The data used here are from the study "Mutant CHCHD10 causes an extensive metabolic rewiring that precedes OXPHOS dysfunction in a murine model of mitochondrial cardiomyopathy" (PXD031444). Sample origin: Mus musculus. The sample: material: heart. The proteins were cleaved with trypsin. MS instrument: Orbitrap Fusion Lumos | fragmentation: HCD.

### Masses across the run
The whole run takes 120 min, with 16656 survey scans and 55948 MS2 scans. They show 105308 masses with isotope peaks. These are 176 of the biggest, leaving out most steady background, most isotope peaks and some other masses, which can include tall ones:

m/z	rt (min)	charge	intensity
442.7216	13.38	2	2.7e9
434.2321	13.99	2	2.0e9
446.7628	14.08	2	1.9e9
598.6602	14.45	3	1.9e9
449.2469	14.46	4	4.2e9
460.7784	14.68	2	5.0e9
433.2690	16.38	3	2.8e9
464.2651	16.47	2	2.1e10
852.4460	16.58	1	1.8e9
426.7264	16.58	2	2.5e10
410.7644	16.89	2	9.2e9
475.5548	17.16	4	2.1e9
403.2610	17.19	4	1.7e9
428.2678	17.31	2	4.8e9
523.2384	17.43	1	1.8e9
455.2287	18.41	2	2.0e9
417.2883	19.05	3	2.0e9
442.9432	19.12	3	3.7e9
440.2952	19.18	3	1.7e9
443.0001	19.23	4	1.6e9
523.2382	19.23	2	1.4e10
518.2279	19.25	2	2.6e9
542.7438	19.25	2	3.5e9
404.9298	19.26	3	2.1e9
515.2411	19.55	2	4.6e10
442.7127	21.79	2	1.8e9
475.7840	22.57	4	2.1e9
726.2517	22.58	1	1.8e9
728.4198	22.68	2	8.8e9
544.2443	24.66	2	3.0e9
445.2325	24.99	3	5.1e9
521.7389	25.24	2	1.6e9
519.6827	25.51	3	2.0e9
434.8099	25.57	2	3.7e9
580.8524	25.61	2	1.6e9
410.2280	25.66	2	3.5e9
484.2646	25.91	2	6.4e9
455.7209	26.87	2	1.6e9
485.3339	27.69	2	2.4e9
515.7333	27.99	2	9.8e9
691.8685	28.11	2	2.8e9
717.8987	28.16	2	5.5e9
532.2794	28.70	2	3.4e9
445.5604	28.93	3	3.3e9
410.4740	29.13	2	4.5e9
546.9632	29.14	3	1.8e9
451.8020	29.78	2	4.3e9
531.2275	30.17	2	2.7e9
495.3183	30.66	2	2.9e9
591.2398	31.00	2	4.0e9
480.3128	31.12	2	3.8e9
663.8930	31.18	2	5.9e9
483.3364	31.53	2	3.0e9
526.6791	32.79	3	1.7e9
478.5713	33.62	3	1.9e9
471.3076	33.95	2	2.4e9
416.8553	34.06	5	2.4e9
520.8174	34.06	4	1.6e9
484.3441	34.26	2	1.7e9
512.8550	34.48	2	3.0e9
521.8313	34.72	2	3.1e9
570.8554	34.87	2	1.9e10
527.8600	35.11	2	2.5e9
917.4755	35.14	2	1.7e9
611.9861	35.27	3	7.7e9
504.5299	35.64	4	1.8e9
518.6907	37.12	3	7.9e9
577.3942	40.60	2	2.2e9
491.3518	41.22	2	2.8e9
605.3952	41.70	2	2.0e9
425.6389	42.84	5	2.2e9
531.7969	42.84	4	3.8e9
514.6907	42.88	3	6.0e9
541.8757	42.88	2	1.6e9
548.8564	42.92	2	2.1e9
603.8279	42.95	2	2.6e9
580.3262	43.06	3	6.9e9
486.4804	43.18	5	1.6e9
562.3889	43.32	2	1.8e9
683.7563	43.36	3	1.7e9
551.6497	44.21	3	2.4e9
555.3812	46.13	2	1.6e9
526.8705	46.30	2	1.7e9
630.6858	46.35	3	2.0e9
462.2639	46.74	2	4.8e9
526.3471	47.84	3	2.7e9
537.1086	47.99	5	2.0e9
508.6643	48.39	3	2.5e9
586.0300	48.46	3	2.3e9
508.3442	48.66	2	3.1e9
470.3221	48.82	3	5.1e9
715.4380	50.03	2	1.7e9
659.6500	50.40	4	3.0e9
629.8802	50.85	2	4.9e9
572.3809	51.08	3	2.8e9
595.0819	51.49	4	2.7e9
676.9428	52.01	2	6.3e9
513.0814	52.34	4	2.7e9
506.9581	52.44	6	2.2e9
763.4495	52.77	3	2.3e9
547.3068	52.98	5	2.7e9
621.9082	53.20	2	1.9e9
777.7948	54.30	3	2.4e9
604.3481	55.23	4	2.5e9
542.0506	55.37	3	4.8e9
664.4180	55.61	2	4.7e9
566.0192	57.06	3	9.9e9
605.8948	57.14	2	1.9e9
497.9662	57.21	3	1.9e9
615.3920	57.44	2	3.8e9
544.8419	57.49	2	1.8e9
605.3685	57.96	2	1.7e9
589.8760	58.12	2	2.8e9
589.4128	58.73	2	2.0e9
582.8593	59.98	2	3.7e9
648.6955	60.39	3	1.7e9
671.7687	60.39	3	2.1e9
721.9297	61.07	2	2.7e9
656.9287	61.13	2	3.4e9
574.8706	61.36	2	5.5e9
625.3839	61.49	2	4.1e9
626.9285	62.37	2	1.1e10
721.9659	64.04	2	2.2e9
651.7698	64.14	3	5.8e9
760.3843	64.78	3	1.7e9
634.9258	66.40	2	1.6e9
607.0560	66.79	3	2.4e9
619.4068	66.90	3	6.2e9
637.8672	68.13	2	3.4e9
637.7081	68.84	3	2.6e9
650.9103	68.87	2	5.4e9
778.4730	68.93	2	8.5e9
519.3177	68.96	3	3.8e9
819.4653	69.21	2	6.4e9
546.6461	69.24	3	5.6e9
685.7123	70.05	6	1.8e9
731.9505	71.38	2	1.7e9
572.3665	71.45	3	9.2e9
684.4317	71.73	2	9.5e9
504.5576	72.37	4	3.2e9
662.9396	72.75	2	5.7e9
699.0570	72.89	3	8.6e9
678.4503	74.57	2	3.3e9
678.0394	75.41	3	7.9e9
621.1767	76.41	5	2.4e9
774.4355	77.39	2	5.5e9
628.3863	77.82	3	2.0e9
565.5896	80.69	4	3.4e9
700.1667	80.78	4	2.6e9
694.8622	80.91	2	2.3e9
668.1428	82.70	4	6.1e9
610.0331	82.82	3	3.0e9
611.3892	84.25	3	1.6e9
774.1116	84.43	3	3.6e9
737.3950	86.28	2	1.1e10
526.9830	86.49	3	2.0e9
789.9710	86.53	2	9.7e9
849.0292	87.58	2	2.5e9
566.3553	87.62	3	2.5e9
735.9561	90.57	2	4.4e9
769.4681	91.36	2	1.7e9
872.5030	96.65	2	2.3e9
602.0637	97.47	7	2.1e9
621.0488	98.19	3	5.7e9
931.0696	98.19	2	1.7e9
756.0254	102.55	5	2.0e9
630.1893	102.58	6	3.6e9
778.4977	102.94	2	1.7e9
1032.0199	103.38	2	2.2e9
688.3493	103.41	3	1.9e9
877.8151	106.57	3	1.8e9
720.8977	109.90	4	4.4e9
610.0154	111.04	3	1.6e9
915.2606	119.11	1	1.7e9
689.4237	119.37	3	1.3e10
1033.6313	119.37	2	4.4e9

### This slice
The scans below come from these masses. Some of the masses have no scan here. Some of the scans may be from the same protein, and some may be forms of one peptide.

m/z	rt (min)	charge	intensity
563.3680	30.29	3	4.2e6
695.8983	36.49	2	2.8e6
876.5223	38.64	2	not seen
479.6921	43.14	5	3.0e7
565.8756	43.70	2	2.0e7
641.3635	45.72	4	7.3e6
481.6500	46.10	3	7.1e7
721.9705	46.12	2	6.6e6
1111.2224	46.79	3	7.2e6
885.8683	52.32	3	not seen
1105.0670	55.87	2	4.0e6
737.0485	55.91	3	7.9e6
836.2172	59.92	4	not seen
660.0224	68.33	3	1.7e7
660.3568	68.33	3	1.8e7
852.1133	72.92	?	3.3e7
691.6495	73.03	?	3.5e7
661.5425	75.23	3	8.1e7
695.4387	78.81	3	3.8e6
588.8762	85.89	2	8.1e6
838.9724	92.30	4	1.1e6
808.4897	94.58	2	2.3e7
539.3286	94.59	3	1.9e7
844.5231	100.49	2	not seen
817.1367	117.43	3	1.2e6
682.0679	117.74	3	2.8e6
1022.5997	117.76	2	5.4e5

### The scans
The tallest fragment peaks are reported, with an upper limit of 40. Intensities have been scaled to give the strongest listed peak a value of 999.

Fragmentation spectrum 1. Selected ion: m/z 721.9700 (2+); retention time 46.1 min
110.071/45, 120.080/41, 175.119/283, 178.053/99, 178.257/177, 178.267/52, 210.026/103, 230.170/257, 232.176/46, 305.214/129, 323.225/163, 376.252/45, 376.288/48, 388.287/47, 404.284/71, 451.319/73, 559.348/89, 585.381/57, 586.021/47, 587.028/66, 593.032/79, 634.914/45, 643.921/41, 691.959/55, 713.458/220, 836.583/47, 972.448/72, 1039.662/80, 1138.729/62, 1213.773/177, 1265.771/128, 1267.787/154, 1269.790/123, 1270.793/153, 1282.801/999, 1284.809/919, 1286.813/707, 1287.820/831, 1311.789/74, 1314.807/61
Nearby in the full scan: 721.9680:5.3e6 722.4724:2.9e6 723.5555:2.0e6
Proposed peptide: [+304.2071]-VK[+304.2071]VFSVR, very likely, 90%
Matched peaks: 120.080 [immonium F] | 175.119 [y1] | 305.214 [intact tag] | 376.288 [a1] | 404.284 [b1] | 585.381 [b5 2+] | 634.914 [b6 2+] | 713.458 [prec-NH3 2+] | 836.583 [b2] | 1039.662 [y6]

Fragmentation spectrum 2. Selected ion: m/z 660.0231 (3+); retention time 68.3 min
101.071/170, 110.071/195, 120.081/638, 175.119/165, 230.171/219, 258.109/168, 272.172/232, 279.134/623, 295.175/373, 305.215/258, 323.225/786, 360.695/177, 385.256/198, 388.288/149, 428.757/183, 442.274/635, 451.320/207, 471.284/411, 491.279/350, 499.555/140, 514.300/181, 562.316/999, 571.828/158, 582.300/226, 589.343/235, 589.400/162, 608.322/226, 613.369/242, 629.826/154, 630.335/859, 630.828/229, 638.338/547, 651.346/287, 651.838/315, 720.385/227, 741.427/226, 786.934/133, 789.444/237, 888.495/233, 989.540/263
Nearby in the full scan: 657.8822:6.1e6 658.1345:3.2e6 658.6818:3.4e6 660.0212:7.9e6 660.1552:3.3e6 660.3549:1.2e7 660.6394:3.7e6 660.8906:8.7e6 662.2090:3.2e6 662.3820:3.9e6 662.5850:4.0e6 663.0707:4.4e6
Proposed peptide: [+304.2071]-ADAVQEATFQVELPR, near certain, 99%
Matched peaks: 101.071 [immonium Q] | 120.081 [immonium F] | 175.119 [y1] | 272.172 [y2] | 305.215 [intact tag] | 385.256 [y3] | 491.279 [b2] | 514.300 [y4] | 562.316 [b3] | 613.369 [y5] | 741.427 [y6] | 789.444 [b5] | 888.495 [y7] | 989.540 [prec 2+]

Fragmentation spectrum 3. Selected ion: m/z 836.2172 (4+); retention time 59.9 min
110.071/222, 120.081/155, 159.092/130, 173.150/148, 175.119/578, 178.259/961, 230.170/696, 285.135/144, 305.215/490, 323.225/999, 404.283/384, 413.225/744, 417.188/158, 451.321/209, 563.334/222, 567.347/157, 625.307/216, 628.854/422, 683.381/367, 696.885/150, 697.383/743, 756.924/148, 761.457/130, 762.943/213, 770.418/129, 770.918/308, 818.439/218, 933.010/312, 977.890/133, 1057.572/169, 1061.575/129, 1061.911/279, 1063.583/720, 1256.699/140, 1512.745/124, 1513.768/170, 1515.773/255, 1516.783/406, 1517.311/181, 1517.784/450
Proposed peptide: unidentified

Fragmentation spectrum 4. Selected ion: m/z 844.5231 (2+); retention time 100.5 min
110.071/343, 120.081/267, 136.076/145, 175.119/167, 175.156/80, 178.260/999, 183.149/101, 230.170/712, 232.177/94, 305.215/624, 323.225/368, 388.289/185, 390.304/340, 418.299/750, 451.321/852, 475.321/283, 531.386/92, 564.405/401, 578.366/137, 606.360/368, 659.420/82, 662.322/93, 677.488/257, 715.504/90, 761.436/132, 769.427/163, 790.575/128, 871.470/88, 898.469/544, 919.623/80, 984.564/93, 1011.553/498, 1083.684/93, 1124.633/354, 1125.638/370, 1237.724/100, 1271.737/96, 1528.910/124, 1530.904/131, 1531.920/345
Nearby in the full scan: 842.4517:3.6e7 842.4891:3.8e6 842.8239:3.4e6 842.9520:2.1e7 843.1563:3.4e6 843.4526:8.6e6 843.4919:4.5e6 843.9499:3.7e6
Proposed peptide: [+304.2071]-LGMYELLLK[+304.2071], near certain, 99%
Matched peaks: 136.076 [immonium Y] | 305.215 [intact tag] | 390.304 [a1] | 418.299 [b1] | 451.321 [y1] | 475.321 [b2] | 564.405 [y2] | 578.366 [a3] | 606.360 [b3] | 677.488 [y3] | 769.427 [b4] | 790.575 [y4] | 898.469 [b5] | 919.623 [y5] | 1011.553 [b6] | 1124.633 [b7] | 1125.638 [b7 iso1] | 1237.724 [b8]

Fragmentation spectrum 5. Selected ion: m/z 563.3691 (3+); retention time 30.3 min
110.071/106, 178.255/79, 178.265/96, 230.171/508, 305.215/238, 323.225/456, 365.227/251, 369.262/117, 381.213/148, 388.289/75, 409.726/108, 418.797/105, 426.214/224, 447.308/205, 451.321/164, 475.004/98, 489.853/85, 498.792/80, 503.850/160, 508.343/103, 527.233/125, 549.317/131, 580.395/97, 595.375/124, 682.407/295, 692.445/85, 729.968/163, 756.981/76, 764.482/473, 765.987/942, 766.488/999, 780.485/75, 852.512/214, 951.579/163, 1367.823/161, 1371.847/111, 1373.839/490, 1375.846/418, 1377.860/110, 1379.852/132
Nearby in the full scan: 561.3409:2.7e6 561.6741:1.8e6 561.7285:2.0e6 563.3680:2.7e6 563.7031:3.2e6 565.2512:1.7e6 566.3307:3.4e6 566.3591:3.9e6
Proposed peptide: [+304.2071]-K[+304.2071]VGISSGK[+304.2071], near certain, 99%
Matched peaks: 305.215 [intact tag] | 369.262 [b1 2+] | 418.797 [b2 2+] | 447.308 [b3 2+] | 451.321 [y1] | 503.850 [b4 2+] | 508.343 [y2] | 595.375 [y3] | 682.407 [y4] | 852.512 [y6] | 951.579 [y7]

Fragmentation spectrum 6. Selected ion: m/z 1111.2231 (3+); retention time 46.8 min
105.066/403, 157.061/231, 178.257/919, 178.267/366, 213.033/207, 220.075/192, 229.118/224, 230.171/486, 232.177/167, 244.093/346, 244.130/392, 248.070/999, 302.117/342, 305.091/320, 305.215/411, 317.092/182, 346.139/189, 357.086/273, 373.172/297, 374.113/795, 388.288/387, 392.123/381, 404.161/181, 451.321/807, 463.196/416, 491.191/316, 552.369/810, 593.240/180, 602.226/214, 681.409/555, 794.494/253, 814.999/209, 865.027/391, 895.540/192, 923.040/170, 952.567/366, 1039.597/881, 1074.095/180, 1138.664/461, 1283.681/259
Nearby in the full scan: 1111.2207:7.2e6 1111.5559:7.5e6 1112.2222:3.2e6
Proposed peptide: SC[+57.0215]SGVEFSTSGSSNTDTGK[+304.2071]VSGTLETK[+304.2071], very likely, 90%
Matched peaks: 220.075 [a2] | 229.118 [int(VE)] | 244.130 [int(SGV)] | 248.070 [b2] | 305.091 [int(C[+57.0215]SG)] | 305.215 [intact tag] | 317.092 [b3-H2O] | 346.139 [int(GSSN)] | 373.172 [int(SGVE)] | 374.113 [b4-H2O] | 392.123 [b4] | 404.161 [int(C[+57.0215]SGV)] | 451.321 [y1] | 463.196 [a5] | 491.191 [b5] | 552.369 [y2] | 602.226 [b6-H2O] | 681.409 [y3] | 794.494 [y4] | 865.027 [y11 2+] | 895.540 [y5] | 952.567 [y6] | 1039.597 [y7] | 1138.664 [y8]

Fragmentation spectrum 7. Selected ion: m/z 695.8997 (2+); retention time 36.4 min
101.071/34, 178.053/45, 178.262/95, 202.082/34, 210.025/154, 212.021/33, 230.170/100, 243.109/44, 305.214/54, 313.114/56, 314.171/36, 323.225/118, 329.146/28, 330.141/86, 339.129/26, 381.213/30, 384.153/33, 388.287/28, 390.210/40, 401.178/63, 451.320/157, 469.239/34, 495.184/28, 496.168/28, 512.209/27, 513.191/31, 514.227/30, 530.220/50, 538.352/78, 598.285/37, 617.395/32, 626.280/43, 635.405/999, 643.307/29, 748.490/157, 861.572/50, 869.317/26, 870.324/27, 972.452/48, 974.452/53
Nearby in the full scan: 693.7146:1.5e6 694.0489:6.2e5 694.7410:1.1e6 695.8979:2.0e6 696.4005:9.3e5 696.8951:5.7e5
Proposed peptide: SNQAELLPSK[+304.2071], near certain, 99%
Matched peaks: 101.071 [immonium Q] | 202.082 [b2] | 243.109 [int(NQ)] | 305.214 [intact tag] | 313.114 [b3-NH3] | 314.171 [int(AEL)] | 329.146 [int(QAE)] | 330.141 [b3] | 384.153 [b4-NH3] | 401.178 [b4] | 451.320 [y1] | 512.209 [b5-H2O] | 513.191 [b5-NH3] | 530.220 [b5] | 538.352 [y2] | 617.395 [y3-H2O] | 626.280 [b6-NH3] | 635.405 [y3] | 643.307 [b6] | 748.490 [y4] | 861.572 [y5]

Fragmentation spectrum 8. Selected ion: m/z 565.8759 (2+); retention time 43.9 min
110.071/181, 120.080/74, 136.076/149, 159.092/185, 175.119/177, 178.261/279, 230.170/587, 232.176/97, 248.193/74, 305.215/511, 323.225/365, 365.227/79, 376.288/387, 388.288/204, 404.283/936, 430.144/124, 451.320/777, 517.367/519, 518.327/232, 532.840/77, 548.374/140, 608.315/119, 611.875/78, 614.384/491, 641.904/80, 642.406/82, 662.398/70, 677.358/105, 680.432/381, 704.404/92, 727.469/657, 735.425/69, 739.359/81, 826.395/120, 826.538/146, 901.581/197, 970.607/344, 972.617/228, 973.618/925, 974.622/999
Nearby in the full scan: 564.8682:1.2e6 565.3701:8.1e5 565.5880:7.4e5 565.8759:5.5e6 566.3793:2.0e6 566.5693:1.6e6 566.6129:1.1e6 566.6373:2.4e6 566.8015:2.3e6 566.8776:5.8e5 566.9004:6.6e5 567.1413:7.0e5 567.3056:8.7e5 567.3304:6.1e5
Proposed peptide: not identified

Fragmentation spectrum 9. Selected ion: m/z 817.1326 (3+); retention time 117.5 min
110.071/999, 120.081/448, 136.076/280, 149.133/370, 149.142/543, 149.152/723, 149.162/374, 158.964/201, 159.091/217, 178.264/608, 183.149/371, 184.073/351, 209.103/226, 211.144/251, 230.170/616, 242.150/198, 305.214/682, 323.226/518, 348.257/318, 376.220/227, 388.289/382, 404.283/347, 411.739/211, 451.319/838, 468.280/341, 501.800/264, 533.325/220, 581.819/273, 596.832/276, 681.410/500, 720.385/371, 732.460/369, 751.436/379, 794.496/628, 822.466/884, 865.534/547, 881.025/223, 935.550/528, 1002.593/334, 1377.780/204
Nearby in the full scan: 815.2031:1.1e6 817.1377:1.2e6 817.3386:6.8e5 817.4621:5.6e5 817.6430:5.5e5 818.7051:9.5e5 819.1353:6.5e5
Proposed peptide: [+304.2071]-VEFAALQEALAHALTEK[+304.2071], very likely, 90%
Matched peaks: 110.071 [immonium H] | 120.081 [immonium F] | 209.103 [int(AH)] | 242.150 [int(LQ)] | 305.214 [intact tag] | 404.283 [b1] | 451.319 [y1] | 501.800 [y6 2+] | 533.325 [b2] | 681.410 [y3] | 751.436 [b4] | 794.496 [y4] | 822.466 [b5] | 865.534 [y5] | 935.550 [b6] | 1002.593 [y6]

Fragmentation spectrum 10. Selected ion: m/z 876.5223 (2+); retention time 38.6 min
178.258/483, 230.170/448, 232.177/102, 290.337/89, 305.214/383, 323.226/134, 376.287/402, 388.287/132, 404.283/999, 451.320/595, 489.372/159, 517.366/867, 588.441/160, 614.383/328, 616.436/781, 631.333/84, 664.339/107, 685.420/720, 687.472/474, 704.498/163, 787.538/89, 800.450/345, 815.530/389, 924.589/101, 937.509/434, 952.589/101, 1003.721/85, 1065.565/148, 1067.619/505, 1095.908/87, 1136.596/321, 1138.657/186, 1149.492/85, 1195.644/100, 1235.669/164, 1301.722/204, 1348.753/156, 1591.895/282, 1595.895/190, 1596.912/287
Proposed peptide: [+304.2071]-VLVAQHDAYK[+304.2071], near certain, 99%
Matched peaks: 305.214 [intact tag] | 376.287 [a1] | 404.283 [b1] | 451.320 [y1] | 489.372 [a2] | 517.366 [b2] | 588.441 [a3] | 614.383 [y2] | 616.436 [b3] | 685.420 [y3] | 687.472 [b4] | 787.538 [a5] | 800.450 [y4] | 815.530 [b5] | 924.589 [a6] | 937.509 [y5] | 952.589 [b6] | 1065.565 [y6] | 1067.619 [b7] | 1136.596 [y7] | 1138.657 [b8] | 1235.669 [y8] | 1301.722 [b9] | 1348.753 [y9]

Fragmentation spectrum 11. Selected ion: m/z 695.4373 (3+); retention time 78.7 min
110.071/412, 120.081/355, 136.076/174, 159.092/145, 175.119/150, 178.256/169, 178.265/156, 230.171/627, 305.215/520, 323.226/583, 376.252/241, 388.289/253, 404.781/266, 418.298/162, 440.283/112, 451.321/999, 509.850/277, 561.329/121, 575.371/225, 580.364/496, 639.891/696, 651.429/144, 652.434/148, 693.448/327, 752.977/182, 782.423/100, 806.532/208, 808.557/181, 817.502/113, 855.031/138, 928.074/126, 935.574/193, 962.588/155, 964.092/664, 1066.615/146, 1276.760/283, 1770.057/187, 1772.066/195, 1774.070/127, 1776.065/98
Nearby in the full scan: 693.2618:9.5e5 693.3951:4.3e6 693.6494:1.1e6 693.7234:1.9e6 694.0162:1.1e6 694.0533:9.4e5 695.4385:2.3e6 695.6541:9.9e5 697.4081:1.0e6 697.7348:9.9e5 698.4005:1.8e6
Proposed peptide: [+304.2071]-AK[+304.2071]PLMELIEK[+304.2071], near certain, 99%
Matched peaks: 305.215 [intact tag] | 376.252 [b1] | 404.781 [b2 2+] | 451.321 [y1] | 509.850 [b4 2+] | 575.371 [b5 2+] | 580.364 [y2] | 639.891 [b6 2+] | 693.448 [y3] | 752.977 [b8 2+] | 806.532 [y4] | 808.557 [b2] | 817.502 [b9 2+] | 855.031 [y9 2+] | 935.574 [y5] | 1066.615 [y6] | 1276.760 [y8]

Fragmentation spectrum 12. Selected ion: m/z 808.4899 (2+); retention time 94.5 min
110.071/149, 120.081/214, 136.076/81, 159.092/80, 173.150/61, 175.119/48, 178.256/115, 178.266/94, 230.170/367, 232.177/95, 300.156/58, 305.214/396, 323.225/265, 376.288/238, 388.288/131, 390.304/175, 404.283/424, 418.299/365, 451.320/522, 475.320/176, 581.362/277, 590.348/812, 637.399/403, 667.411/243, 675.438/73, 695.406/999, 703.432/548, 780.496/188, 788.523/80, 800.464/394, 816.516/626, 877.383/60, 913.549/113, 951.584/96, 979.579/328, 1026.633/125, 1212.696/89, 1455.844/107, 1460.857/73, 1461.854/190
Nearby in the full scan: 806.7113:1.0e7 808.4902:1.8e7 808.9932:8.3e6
Proposed peptide: [+304.2071]-VADLLYWK[+304.2071], near certain, 99%
Matched peaks: 136.076 [immonium Y] | 159.092 [immonium W] | 300.156 [int(ADL)] | 305.214 [intact tag] | 376.288 [a1] | 404.283 [b1] | 451.320 [y1] | 475.320 [b2] | 590.348 [b3] | 637.399 [y2] | 675.438 [a4] | 703.432 [b4] | 788.523 [a5] | 800.464 [y3] | 816.516 [b5] | 913.549 [y4] | 951.584 [a6] | 979.579 [b6] | 1026.633 [y5] | 1212.696 [y7]

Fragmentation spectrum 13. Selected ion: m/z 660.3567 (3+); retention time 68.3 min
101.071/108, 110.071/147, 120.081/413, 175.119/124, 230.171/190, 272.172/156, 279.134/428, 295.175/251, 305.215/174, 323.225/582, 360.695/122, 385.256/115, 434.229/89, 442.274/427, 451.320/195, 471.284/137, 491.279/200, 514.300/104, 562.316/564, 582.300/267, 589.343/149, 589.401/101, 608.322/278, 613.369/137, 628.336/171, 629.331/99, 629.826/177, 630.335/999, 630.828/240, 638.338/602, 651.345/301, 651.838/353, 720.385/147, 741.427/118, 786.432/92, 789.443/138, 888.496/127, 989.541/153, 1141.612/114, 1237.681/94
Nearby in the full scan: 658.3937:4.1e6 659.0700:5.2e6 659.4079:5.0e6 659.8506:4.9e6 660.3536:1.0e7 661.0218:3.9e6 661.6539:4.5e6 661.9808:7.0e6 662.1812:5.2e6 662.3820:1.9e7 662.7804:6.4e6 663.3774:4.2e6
Proposed peptide: [+304.2071]-ADAVQEATFQVELPR at M+1, near certain, 99%
Matched peaks: 101.071 [immonium Q] | 120.081 [immonium F] | 175.119 [y1] | 272.172 [y2] | 305.215 [intact tag] | 385.256 [y3] | 491.279 [b2] | 514.300 [y4] | 562.316 [b3] | 613.369 [y5] | 741.427 [y6] | 789.443 [b5] | 888.496 [y7] | 989.541 [prec 2+]

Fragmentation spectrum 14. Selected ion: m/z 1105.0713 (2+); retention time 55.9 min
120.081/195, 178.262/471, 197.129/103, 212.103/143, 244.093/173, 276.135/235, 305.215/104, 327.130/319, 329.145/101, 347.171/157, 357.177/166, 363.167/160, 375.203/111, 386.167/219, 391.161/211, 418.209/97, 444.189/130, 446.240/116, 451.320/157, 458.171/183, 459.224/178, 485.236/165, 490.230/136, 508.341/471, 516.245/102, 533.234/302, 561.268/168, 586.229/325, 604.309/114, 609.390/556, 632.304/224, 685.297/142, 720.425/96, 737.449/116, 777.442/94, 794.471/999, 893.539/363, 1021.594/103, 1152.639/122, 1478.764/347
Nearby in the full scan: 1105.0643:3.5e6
Proposed peptide: AAVDAGFVPNDMQVGQTGK[+304.2071], near certain, 99%
Matched peaks: 120.081 [immonium F] | 197.129 [int(VP)] | 212.103 [int(PN)] | 244.093 [int(DAG)] | 276.135 [int(AGF)] | 305.215 [intact tag] | 327.130 [int(PND)] | 357.177 [b4] | 375.203 [int(AGFV)] | 391.161 [int(DAGF)] | 451.320 [y1] | 458.171 [int(PNDM)] | 485.236 [b6] | 508.341 [y2] | 586.229 [int(PNDMQ)] | 604.309 [a7] | 609.390 [y3] | 632.304 [b7] | 685.297 [int(PNDMQV)] | 720.425 [y4-NH3] | 737.449 [y4] | 777.442 [y5-NH3] | 794.471 [y5] | 893.539 [y6] | 1021.594 [y7] | 1152.639 [y8] | 1478.764 [y11]

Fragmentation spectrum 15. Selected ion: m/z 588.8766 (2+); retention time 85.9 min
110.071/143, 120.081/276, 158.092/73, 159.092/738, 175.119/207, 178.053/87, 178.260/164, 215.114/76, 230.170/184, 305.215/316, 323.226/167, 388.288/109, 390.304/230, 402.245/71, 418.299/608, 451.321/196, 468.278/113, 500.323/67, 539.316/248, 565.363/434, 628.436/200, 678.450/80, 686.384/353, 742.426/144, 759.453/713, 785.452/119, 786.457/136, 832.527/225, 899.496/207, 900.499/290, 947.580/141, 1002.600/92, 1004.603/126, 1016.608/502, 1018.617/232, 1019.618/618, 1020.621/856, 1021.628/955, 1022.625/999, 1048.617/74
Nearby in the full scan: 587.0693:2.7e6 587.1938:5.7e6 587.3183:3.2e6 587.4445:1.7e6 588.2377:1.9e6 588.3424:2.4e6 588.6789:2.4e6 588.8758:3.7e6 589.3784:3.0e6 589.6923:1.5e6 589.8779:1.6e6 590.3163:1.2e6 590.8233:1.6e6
Proposed peptide: [+304.2071]-LPLFGLGR, near certain, 99%
Matched peaks: 120.081 [immonium F] | 158.092 [y1-NH3] | 175.119 [y1] | 215.114 [y2-NH3] | 305.215 [intact tag] | 390.304 [a1] | 402.245 [y4] | 418.299 [b1] | 628.436 [b3] | 742.426 [y7-NH3] | 759.453 [y7] | 832.527 [b5]

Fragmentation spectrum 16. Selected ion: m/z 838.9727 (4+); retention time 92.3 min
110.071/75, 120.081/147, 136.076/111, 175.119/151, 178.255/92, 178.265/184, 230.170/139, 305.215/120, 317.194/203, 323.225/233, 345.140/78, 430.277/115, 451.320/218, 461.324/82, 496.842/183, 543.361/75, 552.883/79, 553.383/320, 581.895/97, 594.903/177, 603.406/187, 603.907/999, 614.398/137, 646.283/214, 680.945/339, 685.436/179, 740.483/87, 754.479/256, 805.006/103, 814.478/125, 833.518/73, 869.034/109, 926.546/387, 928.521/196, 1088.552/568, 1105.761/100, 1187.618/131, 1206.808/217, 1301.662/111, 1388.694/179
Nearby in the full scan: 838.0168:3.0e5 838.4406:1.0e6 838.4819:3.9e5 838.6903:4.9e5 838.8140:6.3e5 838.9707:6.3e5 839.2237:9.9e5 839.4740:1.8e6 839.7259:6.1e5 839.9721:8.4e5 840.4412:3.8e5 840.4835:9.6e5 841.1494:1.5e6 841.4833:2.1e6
Proposed peptide: [+304.2071]-K[+304.2071]LAALTPGFTGADISNVC[+57.0215]NEAALIAAR, near certain, 99%
Matched peaks: 120.081 [immonium F] | 175.119 [y1] | 305.215 [intact tag] | 317.194 [y3] | 345.140 [int(TGAD)] | 430.277 [y4] | 461.324 [b3 2+] | 496.842 [b4 2+] | 543.361 [y5] | 553.383 [b5 2+] | 594.903 [b6-H2O 2+] | 603.907 [b6 2+] | 614.398 [y6] | 680.945 [b8 2+] | 685.436 [y7] | 754.479 [b9 2+] | 805.006 [b10 2+] | 814.478 [y8] | 833.518 [b11 2+] | 869.034 [b12 2+] | 926.546 [b13 2+] | 928.521 [y9] | 1088.552 [y10] | 1105.761 [b5] | 1187.618 [y11] | 1206.808 [b6] | 1301.662 [y12] | 1388.694 [y13]

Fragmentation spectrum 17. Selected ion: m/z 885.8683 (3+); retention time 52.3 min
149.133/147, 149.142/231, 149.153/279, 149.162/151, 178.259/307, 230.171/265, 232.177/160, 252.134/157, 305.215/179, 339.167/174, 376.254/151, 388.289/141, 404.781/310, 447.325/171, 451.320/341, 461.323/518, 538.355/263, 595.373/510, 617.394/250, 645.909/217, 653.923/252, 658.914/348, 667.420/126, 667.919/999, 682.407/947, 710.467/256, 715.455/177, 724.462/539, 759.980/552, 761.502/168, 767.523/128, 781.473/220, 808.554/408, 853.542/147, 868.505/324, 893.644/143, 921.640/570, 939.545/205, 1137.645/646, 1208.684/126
Proposed peptide: [+304.2071]-AK[+304.2071]IPGTGTLAPTASVSGSK[+304.2071], near certain, 99%
Matched peaks: 305.215 [intact tag] | 376.254 [b1] | 404.781 [b2 2+] | 451.320 [y1] | 461.323 [b3 2+] | 538.355 [y2] | 595.373 [y3] | 617.394 [b7 2+] | 658.914 [b8-H2O 2+] | 667.919 [b8 2+] | 682.407 [y4] | 715.455 [b9-H2O 2+] | 724.462 [b9 2+] | 759.980 [b10 2+] | 781.473 [y5] | 808.554 [b2] | 868.505 [y6] | 893.644 [a3] | 921.640 [b3] | 939.545 [y7] | 1137.645 [y9] | 1208.684 [y10]

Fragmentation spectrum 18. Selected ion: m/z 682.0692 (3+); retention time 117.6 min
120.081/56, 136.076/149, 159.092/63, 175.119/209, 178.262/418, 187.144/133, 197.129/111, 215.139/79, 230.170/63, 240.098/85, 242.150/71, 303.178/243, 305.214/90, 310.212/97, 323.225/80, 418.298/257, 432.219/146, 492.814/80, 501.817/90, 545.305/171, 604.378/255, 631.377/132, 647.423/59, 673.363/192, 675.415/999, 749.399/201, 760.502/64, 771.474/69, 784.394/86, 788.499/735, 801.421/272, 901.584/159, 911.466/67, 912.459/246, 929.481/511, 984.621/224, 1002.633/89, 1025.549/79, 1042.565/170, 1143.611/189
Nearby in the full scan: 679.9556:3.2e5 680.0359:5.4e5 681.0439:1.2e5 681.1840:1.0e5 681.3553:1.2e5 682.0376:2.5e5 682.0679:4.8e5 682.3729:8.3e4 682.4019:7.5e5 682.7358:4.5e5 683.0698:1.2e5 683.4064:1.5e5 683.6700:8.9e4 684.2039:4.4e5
Proposed peptide: [+304.2071]-LWALLTIQQQLEQR, near certain, 99%
Matched peaks: 159.092 [immonium W] | 175.119 [y1] | 187.144 [int(LT-CO)] | 197.129 [int(LT-H2O)] | 215.139 [int(LT)] | 242.150 [int(IQ)] | 303.178 [y2] | 305.214 [intact tag] | 418.298 [b1] | 432.219 [y3] | 545.305 [y4] | 604.378 [b2] | 647.423 [a3] | 673.363 [y5] | 675.415 [b3] | 760.502 [a4] | 784.394 [y6-NH3] | 788.499 [b4] | 801.421 [y6] | 901.584 [b5] | 911.466 [y7-H2O] | 912.459 [y7-NH3] | 929.481 [y7] | 984.621 [b6-H2O] | 1002.633 [b6] | 1042.565 [y8] | 1143.611 [y9]

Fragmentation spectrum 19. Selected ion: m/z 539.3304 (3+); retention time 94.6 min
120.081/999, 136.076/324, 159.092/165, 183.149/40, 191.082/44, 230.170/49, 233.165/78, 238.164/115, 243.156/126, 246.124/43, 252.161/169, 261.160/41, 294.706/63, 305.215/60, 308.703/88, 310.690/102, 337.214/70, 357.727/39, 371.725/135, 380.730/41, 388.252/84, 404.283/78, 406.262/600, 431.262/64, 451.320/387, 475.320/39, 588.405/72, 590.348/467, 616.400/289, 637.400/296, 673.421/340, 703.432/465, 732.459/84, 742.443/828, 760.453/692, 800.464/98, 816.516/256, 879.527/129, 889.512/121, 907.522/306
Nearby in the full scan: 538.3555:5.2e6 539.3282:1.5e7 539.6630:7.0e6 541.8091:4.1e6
The same neutral mass as scan 12, in a different charge state and at about the same time. The peaks in common include scan 12's b1, b2, b3, b4, b5, y1, y2 and y3.
Proposed peptide: [+304.2071]-VADLLYWK[+304.2071], near certain, 99%
Matched peaks: 136.076 [immonium Y] | 159.092 [immonium W] | 305.215 [intact tag] | 310.690 [y2-NH3 2+] | 404.283 [b1] | 451.320 [y1] | 475.320 [b2] | 590.348 [b3] | 637.400 [y2] | 703.432 [b4] | 800.464 [y3] | 816.516 [b5]

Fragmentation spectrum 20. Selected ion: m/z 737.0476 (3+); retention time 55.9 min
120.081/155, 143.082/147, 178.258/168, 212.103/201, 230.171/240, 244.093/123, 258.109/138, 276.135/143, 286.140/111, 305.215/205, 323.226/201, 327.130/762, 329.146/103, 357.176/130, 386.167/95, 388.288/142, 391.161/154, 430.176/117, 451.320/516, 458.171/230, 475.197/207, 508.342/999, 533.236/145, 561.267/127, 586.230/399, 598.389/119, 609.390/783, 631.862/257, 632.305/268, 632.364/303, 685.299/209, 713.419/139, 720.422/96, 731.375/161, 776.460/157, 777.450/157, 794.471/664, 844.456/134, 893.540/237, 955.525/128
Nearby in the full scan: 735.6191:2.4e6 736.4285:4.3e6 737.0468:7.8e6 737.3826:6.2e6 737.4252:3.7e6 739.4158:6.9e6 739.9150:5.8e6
Same neutral mass as scan 14, in a different charge state and at about the same time. Shared peaks include that scan's b4, b7, y1, y2, y3, y5 and y6.
Proposed peptide: AAVDAGFVPNDMQVGQTGK[+304.2071], near certain, 99%
Matched peaks: 120.081 [immonium F] | 143.082 [b2] | 212.103 [int(PN)] | 244.093 [int(DAG)] | 276.135 [int(AGF)] | 286.140 [int(AVD)] | 305.215 [intact tag] | 327.130 [int(PND)] | 357.176 [b4] | 391.161 [int(DAGF)] | 451.320 [y1] | 458.171 [int(PNDM)] | 508.342 [y2] | 586.230 [int(PNDMQ)] | 609.390 [y3] | 632.305 [b7] | 685.299 [int(PNDMQV)] | 720.422 [y4-NH3] | 731.375 [b8] | 776.460 [y5-H2O] | 777.450 [y5-NH3] | 794.471 [y5] | 893.540 [y6]

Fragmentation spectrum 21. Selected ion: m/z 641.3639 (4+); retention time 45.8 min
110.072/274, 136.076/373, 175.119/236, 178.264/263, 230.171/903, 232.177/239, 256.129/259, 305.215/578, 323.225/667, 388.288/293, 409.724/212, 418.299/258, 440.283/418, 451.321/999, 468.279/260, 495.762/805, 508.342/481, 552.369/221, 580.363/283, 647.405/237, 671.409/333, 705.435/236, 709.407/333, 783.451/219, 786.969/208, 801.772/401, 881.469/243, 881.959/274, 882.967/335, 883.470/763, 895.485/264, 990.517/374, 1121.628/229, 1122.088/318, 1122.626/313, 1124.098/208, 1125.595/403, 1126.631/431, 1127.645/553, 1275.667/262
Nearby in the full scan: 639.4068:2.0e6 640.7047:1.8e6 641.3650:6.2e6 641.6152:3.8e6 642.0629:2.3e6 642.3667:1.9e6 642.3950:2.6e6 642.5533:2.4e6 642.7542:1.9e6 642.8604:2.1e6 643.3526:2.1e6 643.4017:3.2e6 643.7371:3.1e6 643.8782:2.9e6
Proposed peptide: [+304.2071]-MRPWDYPAK[+304.2071]QETK[+304.2071], very likely, 90%
Matched peaks: 136.076 [immonium Y] | 305.215 [intact tag] | 451.321 [y1] | 495.762 [b5 2+] | 552.369 [y2] | 705.435 [y7 2+] | 786.969 [y8 2+] | 990.517 [b5]

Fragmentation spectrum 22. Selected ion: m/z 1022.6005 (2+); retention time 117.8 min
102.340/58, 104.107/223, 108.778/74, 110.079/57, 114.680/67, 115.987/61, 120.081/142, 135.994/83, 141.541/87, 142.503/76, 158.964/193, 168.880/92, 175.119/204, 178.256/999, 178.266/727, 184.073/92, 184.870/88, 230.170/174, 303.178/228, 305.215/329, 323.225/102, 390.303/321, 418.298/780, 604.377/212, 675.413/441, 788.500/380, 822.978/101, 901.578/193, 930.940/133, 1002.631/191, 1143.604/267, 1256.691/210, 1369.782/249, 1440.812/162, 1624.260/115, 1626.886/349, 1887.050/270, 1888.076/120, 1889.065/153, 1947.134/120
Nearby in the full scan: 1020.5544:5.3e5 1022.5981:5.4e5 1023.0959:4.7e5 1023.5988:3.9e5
Same neutral mass as scan 18, at another charge and at about the same time. Shared peaks include scan 18's b2, b3, b4, b5, b6, y1, y2 and y9.
Proposed peptide: [+304.2071]-LWALLTIQQQLEQR, near certain, 99%
Matched peaks: 175.119 [y1] | 303.178 [y2] | 305.215 [intact tag] | 390.303 [a1] | 418.298 [b1] | 604.377 [b2] | 675.413 [b3] | 788.500 [b4] | 901.578 [b5] | 1002.631 [b6] | 1143.604 [y9] | 1256.691 [y10] | 1369.782 [y11] | 1440.812 [y12] | 1626.886 [y13]

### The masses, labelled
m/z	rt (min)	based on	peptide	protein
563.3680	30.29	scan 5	[+304.2071]-K[+304.2071]VGISSGK[+304.2071]	Trnt1
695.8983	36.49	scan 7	SNQAELLPSK[+304.2071]	Itih4
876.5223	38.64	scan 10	[+304.2071]-VLVAQHDAYK[+304.2071]	Etfa
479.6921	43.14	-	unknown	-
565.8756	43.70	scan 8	unknown	-
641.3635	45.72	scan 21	[+304.2071]-MRPWDYPAK[+304.2071]QETK[+304.2071]	Mrps34
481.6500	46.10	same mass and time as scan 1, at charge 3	[+304.2071]-VK[+304.2071]VFSVR	Etfa
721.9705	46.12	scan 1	[+304.2071]-VK[+304.2071]VFSVR	Etfa
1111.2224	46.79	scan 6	SC[+57.0215]SGVEFSTSGSSNTDTGK[+304.2071]VSGTLETK[+304.2071]	Vdac2
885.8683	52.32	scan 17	[+304.2071]-AK[+304.2071]IPGTGTLAPTASVSGSK[+304.2071]	Rtn2
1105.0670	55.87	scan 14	AAVDAGFVPNDMQVGQTGK[+304.2071]	Etfa
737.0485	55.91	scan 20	AAVDAGFVPNDMQVGQTGK[+304.2071]	Etfa
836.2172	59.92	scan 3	unknown	-
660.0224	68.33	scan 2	[+304.2071]-ADAVQEATFQVELPR	Itih4
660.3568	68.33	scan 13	[+304.2071]-ADAVQEATFQVELPR at M+1	Itih4
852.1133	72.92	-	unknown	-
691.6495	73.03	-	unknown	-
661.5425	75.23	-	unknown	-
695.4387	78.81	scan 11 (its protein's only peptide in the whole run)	[+304.2071]-AK[+304.2071]PLMELIEK[+304.2071]	Ece1 (rests on one peptide)
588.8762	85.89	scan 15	[+304.2071]-LPLFGLGR	Mrps34
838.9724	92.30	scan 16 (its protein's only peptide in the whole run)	[+304.2071]-K[+304.2071]LAALTPGFTGADISNVC[+57.0215]NEAALIAAR	Afg3l1 (rests on one peptide)
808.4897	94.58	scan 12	[+304.2071]-VADLLYWK[+304.2071]	Rtn2
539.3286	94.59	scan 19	[+304.2071]-VADLLYWK[+304.2071]	Rtn2
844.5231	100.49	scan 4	[+304.2071]-LGMYELLLK[+304.2071]	Itih4
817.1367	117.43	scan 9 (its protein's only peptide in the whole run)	[+304.2071]-VEFAALQEALAHALTEK[+304.2071]	Numa1 (rests on one peptide)
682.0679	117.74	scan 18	[+304.2071]-LWALLTIQQQLEQR	Itih4
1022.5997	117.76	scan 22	[+304.2071]-LWALLTIQQQLEQR	Itih4

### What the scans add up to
- Scans 1, 10, 14 and 20: 3 peptides of Electron transfer flavoprotein subunit alpha, mitochondrial (Etfa, Q99LC5). These scans cover residues 76-85, 163-169 and 250-268 of its 333 residues.
- Scans 2, 4, 7, 13, 18 and 22: 4 peptides of Inter alpha-trypsin inhibitor, heavy chain 4 (Itih4, A6X935). These scans cover residues 61-75, 154-162, 366-375 and 547-560 of its 942 residues.
- Scans 12, 17 and 19: 2 peptides of Reticulon-2 (Rtn2, O70622). These scans cover residues 272-279 and 449-467 of its 471 residues.
- Scans 15 and 21: 2 peptides of Small ribosomal subunit protein mS34 (Mrps34, Q9JIK9). These scans cover residues 71-78 and 198-210 of its 218 residues.